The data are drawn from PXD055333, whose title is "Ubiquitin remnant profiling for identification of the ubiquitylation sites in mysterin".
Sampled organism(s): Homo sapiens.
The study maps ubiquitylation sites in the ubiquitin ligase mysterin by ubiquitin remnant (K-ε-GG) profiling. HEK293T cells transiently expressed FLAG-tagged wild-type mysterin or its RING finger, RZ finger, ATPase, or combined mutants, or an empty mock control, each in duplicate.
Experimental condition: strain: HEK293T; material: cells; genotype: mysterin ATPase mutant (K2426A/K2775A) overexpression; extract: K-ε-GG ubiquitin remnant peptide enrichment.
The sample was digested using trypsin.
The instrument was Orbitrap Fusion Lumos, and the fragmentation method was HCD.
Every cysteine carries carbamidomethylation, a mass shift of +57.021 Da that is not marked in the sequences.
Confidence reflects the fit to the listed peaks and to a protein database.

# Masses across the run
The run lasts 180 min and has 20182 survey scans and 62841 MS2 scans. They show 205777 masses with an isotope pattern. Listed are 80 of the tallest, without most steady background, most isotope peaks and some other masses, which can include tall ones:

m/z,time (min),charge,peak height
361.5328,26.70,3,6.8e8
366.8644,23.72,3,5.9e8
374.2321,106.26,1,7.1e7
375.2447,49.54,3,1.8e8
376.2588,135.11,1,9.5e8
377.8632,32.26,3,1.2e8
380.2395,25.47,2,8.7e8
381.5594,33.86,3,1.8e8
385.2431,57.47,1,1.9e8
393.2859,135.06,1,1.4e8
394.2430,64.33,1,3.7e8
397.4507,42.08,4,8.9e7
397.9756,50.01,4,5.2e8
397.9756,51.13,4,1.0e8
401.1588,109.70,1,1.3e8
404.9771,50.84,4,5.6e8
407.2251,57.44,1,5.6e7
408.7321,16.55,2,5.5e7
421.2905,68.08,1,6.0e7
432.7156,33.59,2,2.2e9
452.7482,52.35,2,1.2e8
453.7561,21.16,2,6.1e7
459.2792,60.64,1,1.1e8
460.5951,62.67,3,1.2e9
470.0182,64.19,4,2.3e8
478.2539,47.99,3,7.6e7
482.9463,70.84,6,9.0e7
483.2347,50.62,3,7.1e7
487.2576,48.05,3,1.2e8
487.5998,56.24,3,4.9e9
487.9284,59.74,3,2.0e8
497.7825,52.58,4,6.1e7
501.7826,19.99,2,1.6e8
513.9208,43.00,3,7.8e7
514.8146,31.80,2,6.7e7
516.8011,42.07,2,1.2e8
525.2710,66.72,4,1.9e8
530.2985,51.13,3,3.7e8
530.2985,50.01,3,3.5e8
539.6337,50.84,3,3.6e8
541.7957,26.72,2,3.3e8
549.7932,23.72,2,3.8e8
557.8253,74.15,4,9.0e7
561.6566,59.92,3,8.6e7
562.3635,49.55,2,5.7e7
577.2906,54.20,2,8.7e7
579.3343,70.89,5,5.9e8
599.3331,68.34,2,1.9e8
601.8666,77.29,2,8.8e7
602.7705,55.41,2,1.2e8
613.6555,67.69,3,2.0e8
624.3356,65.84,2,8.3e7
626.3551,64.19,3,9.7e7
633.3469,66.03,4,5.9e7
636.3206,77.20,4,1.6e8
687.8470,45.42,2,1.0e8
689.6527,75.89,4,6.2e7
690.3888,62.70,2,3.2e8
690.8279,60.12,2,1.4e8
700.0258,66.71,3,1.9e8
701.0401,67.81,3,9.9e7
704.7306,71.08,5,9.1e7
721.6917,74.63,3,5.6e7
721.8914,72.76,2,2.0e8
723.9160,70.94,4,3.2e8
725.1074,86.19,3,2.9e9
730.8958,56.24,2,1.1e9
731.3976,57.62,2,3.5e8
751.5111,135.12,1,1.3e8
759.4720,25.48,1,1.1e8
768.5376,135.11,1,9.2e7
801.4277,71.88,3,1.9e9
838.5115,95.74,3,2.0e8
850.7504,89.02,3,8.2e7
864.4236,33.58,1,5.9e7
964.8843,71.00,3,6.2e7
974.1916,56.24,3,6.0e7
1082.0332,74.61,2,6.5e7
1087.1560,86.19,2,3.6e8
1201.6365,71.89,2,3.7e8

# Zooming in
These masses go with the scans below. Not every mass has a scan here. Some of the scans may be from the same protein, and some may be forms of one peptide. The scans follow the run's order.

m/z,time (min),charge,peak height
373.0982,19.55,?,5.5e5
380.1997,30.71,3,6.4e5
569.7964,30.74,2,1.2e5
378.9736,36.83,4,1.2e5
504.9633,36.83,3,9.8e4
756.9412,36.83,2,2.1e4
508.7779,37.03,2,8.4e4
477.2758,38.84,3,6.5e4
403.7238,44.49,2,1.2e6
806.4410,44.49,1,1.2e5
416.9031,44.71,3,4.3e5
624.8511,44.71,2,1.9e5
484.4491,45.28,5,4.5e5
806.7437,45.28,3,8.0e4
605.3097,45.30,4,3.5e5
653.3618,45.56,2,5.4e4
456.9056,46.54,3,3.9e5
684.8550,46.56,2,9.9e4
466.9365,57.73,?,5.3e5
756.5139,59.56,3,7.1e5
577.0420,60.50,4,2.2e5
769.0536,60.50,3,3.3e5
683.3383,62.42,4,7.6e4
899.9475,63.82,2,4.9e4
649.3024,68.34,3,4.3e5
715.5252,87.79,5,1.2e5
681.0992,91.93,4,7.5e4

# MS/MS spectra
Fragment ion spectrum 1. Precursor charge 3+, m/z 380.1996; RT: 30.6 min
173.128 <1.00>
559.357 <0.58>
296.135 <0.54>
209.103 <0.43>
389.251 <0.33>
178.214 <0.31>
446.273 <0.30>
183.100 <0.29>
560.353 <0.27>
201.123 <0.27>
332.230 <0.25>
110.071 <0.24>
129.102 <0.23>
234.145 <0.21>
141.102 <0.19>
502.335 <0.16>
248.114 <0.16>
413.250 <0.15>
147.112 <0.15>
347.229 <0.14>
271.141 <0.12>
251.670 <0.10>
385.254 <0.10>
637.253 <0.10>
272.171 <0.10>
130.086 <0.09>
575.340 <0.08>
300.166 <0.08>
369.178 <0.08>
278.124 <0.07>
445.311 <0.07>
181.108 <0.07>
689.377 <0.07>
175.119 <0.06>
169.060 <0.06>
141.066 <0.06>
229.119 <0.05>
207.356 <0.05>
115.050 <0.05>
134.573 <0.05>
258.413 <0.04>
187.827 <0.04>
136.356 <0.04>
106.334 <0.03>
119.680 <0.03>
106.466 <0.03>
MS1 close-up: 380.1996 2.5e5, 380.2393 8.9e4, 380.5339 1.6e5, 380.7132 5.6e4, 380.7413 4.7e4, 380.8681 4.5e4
Candidate: HASPEDIK(gg)K - near certain, 98%
Ions assigned:
y1	147.11
y2	389.25
y3	502.34
y3^2	251.67
b2	209.10
b3	296.14
b6	637.25
y1-H2O	129.10
y1-NH3	130.09
b3-H2O	278.12
a2	181.11
Imm-H	110.07

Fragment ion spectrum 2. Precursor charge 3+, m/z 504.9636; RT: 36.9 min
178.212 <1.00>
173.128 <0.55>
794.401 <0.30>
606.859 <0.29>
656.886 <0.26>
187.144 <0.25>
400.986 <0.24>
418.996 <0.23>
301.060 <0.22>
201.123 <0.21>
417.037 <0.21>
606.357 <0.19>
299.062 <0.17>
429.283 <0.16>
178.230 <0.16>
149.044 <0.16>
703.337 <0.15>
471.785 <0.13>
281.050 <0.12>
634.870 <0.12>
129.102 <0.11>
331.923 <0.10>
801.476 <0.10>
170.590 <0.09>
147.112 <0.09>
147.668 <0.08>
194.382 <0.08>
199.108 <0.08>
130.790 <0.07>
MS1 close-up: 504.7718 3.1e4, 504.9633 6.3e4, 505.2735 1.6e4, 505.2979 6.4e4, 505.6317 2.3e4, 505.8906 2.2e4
Candidate: TVTPAK(gg)AVTTPGKK - very likely, 90%
Ions assigned:
y1	147.11
y4	429.28
y8	801.48
y11^2	606.36
y12^2	656.89
b2	201.12
y1-H2O	129.10
a2	173.13
y11^2 13C	606.86

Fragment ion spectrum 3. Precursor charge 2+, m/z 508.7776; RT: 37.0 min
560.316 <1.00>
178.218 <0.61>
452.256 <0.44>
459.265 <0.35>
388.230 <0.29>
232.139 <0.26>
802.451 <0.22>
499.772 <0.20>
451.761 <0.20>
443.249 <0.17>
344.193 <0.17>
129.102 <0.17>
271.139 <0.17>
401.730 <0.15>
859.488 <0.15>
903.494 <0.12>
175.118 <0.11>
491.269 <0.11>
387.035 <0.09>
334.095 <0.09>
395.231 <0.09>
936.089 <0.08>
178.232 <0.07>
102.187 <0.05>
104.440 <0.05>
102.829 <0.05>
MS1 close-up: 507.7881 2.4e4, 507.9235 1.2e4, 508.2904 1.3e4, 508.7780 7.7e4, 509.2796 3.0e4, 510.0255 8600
Candidate: (ac)-ATK(gg)TAGVGR - near certain, 99%
Ions assigned:
y1	175.12
y2	232.14
y4	388.23
y5	459.27
y6	560.32
y7	802.45
y7^2	401.73
y8	903.49
y8^2	452.26
y8-H2O^2	443.25
b4-NH3^2	271.14
precursor-H2O^2	499.77
int(TK(gg))	344.19

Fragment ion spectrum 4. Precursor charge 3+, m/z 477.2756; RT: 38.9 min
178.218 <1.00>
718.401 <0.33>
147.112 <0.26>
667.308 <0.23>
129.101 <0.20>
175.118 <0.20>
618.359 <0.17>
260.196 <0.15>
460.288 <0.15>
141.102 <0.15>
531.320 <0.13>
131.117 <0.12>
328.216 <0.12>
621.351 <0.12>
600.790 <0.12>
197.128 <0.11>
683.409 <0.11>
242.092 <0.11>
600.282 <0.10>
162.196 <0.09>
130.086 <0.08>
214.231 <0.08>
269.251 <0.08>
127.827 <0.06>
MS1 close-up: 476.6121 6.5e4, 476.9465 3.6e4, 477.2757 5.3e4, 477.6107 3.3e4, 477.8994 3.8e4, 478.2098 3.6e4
Candidate: KK(gg)AAGLESAATIR - likely, 80% / K(gg)KAAGLESAATIR - long shot, 10%
Localization is not certain.
Ions assigned under the best match:
y1	175.12
y4	460.29
y5	531.32
y6	618.36
b6	683.41

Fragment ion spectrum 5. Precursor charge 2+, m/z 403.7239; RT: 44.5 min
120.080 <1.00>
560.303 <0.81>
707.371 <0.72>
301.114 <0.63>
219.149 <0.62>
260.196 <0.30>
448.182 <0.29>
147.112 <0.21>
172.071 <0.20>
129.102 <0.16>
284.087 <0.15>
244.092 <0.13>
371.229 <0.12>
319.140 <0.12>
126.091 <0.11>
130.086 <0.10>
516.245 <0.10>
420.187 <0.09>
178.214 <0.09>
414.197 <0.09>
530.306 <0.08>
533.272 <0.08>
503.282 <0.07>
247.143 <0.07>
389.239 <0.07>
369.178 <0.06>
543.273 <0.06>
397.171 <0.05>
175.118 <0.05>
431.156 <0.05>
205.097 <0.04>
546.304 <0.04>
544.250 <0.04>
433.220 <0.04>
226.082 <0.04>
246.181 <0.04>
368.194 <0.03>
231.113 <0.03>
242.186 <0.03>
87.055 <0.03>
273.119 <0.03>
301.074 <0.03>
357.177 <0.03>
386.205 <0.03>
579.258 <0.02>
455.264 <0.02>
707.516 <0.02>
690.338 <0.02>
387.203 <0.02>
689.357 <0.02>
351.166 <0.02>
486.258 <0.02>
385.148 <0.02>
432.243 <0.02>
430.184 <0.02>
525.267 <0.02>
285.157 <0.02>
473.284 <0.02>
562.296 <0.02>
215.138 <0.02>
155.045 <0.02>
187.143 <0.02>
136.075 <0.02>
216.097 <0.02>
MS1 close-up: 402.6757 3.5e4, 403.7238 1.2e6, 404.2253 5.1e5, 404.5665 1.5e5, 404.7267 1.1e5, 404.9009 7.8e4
Candidate: VFGNEIK - near certain, 98%
Ions assigned:
y1	147.11
y2	260.20
y3	389.24
y4	503.28
y5	560.30
y6	707.37
b2	247.14
y1-H2O	129.10
y1-NH3	130.09
y2-H2O	242.19
y3-H2O	371.23
y4-NH3	486.26
y5-NH3	543.27
y6-H2O	689.36
y6-NH3	690.34
a2	219.15
int(GN)	172.07
int(FG)	205.10
int(NE-CO)	216.10
int(NE-H2O)	226.08
int(NE)	244.09
int(GNE)	301.11
int(FGN)	319.14
int(NEI)	357.18
int(GNEI)	414.20
int(FGNE)	448.18
Imm-N	87.06
Imm-F	120.08

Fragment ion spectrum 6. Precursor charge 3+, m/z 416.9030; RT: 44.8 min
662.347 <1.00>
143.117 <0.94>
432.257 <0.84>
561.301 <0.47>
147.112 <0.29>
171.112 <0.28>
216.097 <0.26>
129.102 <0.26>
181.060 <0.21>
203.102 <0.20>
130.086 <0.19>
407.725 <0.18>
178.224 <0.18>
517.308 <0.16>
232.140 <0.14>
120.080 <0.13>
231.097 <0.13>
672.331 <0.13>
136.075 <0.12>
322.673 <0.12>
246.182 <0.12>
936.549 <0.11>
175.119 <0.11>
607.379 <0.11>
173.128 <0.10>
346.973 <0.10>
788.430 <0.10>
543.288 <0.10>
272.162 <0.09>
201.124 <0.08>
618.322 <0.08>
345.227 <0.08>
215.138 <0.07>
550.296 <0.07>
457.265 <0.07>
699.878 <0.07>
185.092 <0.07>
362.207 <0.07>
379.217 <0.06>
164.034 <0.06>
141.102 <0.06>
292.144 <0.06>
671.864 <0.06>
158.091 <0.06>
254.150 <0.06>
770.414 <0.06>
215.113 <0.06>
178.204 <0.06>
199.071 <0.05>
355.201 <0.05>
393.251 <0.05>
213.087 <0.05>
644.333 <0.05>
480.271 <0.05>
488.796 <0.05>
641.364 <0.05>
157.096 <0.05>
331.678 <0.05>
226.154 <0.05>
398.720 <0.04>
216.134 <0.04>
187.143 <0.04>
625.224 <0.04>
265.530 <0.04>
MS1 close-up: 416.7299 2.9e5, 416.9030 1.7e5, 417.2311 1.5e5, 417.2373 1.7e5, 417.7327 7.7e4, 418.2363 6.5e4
Candidate: SQPSK(gg)TLFVK - near certain, 99%
Ions assigned:
y1	147.11
y2	246.18
y3	393.25
y5	607.38
y7	936.55
y8^2	517.31
b2	216.10
y1-H2O	129.10
y1-NH3	130.09
b2-NH3	199.07
b9-NH3^2	543.29
Imm-F	120.08

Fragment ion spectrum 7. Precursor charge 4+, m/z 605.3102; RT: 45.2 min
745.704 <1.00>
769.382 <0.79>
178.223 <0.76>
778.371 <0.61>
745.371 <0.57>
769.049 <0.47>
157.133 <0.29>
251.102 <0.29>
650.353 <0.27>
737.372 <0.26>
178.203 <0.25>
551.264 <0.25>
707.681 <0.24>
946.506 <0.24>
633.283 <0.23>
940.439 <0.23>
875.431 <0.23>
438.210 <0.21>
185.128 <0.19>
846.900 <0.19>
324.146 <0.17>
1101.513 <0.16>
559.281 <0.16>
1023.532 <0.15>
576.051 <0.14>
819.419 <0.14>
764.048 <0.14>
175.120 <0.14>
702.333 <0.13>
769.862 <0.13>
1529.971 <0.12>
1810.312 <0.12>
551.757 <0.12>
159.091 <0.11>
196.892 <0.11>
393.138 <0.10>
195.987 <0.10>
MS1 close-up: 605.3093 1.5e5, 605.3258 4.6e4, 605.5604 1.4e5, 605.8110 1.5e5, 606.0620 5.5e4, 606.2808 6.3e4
Candidate: LALK(gg)WHPDKNPENKEEAER - near certain, 99%
Ions assigned:
y1	175.12
y5	633.28
y7	875.43
y7^2	438.21
y9	1101.51
y9^2	551.26
y13^2	778.37
y14^2	846.90
y16^3	707.68
y17^3	745.37
y17^4	559.28
y18^3	769.05
b2	185.13
y13-NH3^2	769.86
b10-H2O^2	650.35
a2	157.13
int(WH)	324.15
Imm-W	159.09
y17^3 13C	745.70
y18^3 13C	769.38

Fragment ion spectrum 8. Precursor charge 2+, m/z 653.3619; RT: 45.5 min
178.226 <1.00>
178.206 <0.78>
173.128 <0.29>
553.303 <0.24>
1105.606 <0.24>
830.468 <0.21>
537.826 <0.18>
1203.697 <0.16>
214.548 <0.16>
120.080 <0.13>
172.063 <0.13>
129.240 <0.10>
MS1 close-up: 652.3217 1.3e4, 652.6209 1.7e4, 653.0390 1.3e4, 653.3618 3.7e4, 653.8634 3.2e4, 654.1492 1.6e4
Candidate: TVFQENVK(gg)VK - toss-up, 45% / TVFQENVKVK(gg) - long shot, 15%
Localization is not certain.
Ions assigned under the best match:
y6	830.47
y8	1105.61
y8^2	553.30
a2	173.13
Imm-F	120.08

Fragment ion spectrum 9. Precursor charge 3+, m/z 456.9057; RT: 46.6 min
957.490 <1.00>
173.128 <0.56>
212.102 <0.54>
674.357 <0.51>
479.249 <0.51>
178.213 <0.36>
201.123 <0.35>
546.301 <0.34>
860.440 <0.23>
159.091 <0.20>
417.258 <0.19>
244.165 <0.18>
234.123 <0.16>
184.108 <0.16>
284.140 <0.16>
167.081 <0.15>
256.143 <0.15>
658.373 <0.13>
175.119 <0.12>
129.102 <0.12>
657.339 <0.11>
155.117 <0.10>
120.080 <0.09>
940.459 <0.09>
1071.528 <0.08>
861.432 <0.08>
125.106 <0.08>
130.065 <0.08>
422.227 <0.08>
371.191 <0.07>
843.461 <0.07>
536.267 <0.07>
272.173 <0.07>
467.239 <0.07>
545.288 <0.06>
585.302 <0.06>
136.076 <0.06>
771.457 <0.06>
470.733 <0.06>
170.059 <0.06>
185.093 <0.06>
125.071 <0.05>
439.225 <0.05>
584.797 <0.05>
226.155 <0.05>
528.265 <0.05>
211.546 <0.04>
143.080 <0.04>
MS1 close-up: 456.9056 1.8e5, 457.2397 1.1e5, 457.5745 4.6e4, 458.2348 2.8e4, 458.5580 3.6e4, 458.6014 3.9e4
Candidate: LSPNPWQEK(gg)R - near certain, 99%
Ions assigned:
y1	175.12
y2	417.26
y3	546.30
y4	674.36
y5	860.44
y6	957.49
y6^2	479.25
y7	1071.53
y7^2	536.27
y8^2	584.80
b2	201.12
y4-NH3	657.34
y6-NH3	940.46
y6-NH3^2	470.73
a2	173.13
int(SP-H2O)	167.08
int(PN-CO)	184.11
int(SP)	185.09
int(PN)	212.10
int(PW-CO)	256.14
int(PW)	284.14
Imm-W	159.09
y8^2 13C	585.30

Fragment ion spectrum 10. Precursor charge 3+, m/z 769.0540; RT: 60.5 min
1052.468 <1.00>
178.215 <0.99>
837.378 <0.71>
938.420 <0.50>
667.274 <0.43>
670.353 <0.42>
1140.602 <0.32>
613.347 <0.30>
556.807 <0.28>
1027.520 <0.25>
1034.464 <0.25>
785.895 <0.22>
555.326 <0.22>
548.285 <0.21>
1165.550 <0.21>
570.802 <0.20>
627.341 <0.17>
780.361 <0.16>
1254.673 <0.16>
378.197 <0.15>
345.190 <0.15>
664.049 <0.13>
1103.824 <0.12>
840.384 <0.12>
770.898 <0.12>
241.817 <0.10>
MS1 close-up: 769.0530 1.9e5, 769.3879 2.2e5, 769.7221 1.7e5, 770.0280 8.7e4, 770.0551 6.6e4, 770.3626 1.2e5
Candidate: SRTPLDK(gg)DLINTGICESSGK - near certain, 99%
Ions assigned:
y4	378.20
y6	667.27
y7	780.36
y8	837.38
y9	938.42
y10	1052.47
y11	1165.55
b3	345.19
b5	555.33
b6	670.35
b8	1027.52
b9	1140.60
b9^2	570.80
b10^2	627.34
y10-H2O	1034.46

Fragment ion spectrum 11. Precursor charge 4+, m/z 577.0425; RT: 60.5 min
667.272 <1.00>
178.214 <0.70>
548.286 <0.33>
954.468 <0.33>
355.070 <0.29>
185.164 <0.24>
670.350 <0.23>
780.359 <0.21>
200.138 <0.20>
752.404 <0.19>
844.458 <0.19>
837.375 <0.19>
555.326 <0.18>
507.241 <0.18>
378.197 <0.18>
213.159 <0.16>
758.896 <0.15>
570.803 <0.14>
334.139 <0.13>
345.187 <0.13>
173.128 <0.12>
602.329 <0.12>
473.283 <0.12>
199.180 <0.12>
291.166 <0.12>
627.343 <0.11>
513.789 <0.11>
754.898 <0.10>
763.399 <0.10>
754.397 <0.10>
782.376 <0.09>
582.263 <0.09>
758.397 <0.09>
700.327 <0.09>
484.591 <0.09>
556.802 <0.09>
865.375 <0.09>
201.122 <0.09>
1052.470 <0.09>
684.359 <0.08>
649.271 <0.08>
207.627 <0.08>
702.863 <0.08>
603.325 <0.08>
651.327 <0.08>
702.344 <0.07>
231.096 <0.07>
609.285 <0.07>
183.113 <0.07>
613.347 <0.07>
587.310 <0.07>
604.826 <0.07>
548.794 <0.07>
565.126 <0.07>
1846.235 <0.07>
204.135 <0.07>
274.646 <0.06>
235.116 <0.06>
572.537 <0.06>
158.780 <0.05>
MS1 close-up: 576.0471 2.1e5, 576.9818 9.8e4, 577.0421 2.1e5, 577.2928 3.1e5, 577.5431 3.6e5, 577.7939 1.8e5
Same neutral mass as scan 10, at another charge and at about the same time. Recurring here: that scan's b6, b9^2, b10^2, y4, y6, y7, y8 and y10.
Candidate: SRTPLDK(gg)DLINTGICESSGK - near certain, 99%
Ions assigned:
y2	204.14
y3	291.17
y4	378.20
y5	507.24
y6	667.27
y6^2	334.14
y7	780.36
y8	837.38
y10	1052.47
b3	345.19
b5	555.33
b6	670.35
b9^2	570.80
b10^2	627.34
b11^2	684.36
b13^2	763.40
b13-H2O^2	754.40
b13-NH3^2	754.90
precursor-H2O^4	572.54

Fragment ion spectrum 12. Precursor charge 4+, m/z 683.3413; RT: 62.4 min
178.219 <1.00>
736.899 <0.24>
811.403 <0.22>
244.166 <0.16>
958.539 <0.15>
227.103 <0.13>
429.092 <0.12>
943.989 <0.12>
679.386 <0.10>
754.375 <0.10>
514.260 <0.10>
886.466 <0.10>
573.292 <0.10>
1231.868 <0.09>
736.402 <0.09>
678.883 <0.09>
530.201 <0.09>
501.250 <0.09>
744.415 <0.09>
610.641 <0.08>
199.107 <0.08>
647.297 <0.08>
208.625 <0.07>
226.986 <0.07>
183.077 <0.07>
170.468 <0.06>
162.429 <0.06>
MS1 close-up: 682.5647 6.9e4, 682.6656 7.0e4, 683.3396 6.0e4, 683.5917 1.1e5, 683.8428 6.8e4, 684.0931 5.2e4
Candidate: AAK(gg)EAMEDGEIDGNKVTLDWAKPK - very likely, 90%
Ions assigned:
y2	244.17
y6	744.42
y8	958.54
y12^2	678.88
y13^2	736.40
b4	514.26
y12^2 13C	679.39

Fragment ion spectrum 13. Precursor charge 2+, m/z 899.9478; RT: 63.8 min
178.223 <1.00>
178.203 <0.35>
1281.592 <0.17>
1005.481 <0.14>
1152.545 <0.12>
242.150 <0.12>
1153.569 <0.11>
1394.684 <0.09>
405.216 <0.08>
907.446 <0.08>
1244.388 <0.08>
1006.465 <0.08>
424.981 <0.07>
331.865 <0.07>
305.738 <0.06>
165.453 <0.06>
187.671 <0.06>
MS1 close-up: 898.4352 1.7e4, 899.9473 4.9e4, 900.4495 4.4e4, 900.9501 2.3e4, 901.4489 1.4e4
Candidate: GIAYIEFK(gg)TEADAEK - likely, 80% / GIAYIEFKTEADAEK(gg) - long shot, 5%
Localization is not certain.
Ions assigned under the best match:
y8	1005.48
y9	1152.55
y10	1281.59
y11	1394.68
b3	242.15
b4	405.22

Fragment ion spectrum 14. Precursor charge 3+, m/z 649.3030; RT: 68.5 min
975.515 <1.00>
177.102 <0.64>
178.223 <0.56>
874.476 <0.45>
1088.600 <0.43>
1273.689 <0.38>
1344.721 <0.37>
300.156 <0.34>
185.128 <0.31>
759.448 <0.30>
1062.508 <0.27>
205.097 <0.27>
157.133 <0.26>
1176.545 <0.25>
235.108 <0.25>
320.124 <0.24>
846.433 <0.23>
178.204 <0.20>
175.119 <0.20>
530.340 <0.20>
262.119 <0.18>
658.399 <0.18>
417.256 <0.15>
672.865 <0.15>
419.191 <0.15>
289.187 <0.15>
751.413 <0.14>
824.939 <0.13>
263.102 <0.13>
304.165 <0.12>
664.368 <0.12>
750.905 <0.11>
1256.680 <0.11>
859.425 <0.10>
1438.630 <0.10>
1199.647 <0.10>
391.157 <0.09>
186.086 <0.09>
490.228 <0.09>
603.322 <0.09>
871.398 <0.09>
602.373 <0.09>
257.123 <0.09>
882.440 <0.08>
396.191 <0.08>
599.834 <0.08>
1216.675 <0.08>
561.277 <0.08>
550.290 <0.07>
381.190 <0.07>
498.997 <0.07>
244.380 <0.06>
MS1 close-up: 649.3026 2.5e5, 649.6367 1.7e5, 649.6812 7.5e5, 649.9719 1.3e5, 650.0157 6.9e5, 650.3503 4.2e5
Candidate: GFGFVDFNSEEDAK(gg)AAK - very likely, 95%
Ions assigned:
y3	289.19
y7	846.43
y9	1062.51
y10	1176.55
y12	1438.63
y15^2	871.40
b2	205.10
b3	262.12
a2	177.10
int(GFV)	304.17
int(GFVD)	419.19

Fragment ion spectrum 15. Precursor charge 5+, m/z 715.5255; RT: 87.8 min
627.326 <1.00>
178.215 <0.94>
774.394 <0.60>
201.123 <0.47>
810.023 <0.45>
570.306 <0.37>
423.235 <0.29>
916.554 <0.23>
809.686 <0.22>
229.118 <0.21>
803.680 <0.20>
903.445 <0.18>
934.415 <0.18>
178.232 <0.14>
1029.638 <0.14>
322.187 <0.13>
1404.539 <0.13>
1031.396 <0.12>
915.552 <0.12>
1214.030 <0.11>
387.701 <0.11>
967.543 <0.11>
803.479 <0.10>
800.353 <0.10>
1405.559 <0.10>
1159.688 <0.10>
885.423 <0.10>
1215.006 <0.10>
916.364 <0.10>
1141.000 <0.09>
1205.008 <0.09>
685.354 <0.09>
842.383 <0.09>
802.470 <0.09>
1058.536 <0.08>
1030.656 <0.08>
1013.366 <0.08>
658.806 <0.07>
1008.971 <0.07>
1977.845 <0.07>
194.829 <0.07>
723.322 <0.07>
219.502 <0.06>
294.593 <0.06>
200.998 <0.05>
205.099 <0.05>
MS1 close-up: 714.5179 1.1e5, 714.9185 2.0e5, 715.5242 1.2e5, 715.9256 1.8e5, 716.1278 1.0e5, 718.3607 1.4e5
Candidate: DIYDK(gg)YGKEGLN(deam)GGGGGGSHFDSPFEFGFTFR - very likely, 90%
Ions assigned:
y2	322.19
y3	423.24
y4	570.31
y5	627.33
y6	774.39
y6^2	387.70
y7	903.45
b2	229.12
b23^2	1214.03
b23^3	809.69
y7-H2O	885.42
b23-H2O^2	1205.01
a2	201.12
int(FG)	205.10
b23^3 13C	810.02

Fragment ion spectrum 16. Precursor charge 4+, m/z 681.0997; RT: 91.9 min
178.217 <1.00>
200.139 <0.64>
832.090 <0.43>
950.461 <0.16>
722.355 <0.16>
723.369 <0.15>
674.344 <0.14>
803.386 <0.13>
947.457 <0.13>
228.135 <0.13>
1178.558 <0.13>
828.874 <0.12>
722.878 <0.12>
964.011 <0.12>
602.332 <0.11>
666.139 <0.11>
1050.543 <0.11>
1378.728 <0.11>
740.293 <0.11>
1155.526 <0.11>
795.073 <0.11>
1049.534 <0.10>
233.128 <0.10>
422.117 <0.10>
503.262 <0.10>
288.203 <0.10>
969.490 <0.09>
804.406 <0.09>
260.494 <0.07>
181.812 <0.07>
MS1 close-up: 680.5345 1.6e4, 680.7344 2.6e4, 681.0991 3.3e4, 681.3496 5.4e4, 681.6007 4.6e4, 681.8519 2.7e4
Candidate: NLPYKVTQDELK(gg)EVFEDAAEIR - toss-up, 55% / NLPYK(gg)VTQDELKEVFEDAAEIR - long shot, 35%
Localization is not certain.
Ions assigned under the best match:
y2	288.20
y6	674.34
y7	803.39
y8	950.46
y9	1049.53
y10	1178.56
y20^3	832.09
b2	228.14
a2	200.14
y9 13C	1050.54

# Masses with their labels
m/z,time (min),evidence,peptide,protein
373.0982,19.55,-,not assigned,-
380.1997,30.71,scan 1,HASPEDIK(gg)K,DNAJB6
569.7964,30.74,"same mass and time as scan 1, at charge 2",HASPEDIK(gg)K,DNAJB6
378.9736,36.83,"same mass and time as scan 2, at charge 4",TVTPAK(gg)AVTTPGKK,NCL
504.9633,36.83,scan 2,TVTPAK(gg)AVTTPGKK,NCL
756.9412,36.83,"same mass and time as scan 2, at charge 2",TVTPAK(gg)AVTTPGKK,NCL
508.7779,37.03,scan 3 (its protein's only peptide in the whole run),(ac)-ATK(gg)TAGVGR,TMEM214 (rests on one peptide)
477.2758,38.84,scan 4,KK(gg)AAGLESAATIR (site uncertain),HERC2
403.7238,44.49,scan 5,VFGNEIK,NCL
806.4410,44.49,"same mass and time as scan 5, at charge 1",VFGNEIK,NCL
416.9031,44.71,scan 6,SQPSK(gg)TLFVK,NCL
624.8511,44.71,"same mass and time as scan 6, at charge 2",SQPSK(gg)TLFVK,NCL
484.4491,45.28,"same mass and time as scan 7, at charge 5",LALK(gg)WHPDKNPENKEEAER,DNAJB6 (or a close relative)
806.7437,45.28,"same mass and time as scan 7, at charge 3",LALK(gg)WHPDKNPENKEEAER,DNAJB6 (or a close relative)
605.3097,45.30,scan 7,LALK(gg)WHPDKNPENKEEAER,DNAJB6 (or a close relative)
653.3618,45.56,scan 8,TVFQENVK(gg)VK (only a guess),"HERC2, if the peptide is right"
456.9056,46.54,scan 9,LSPNPWQEK(gg)R,HERC2
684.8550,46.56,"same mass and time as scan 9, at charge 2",LSPNPWQEK(gg)R,HERC2
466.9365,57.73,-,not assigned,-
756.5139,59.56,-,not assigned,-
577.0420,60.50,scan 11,SRTPLDK(gg)DLINTGICESSGK,HERC2
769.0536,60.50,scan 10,SRTPLDK(gg)DLINTGICESSGK,HERC2
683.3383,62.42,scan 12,AAK(gg)EAMEDGEIDGNKVTLDWAKPK,NCL
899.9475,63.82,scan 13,GIAYIEFK(gg)TEADAEK (site uncertain),NCL
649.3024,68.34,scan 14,GFGFVDFNSEEDAK(gg)AAK,NCL
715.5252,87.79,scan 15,DIYDK(gg)YGKEGLN(deam)GGGGGGSHFDSPFEFGFTFR,DNAJB6
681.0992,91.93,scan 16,NLPYKVTQDELK(gg)EVFEDAAEIR (site uncertain),NCL

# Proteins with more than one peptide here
- Scans 1, 7 and 15: 3 peptides of DnaJ homolog subfamily B member 6 (DNAJB6, O75190). These scans cover residues 13-21, 26-44 and 63-94 of its 326 residues. 1 of the peptides could also come from a close relative.
- Scans 2, 5, 6, 12, 13, 14 and 16: 7 peptides of Nucleolin (NCL, P19338). These scans cover residues 97-110, 371-377, 399-420, 430-444, 568-577 and 611-648 of its 710 residues.
- Scans 4, 9, 10 and 11: 3 peptides of E3 ubiquitin-protein ligase HERC2 (HERC2, O95714). These scans cover residues 984-1003, 2946-2958 and 3461-3470 of its 4834 residues. Scan 8 may belong here too.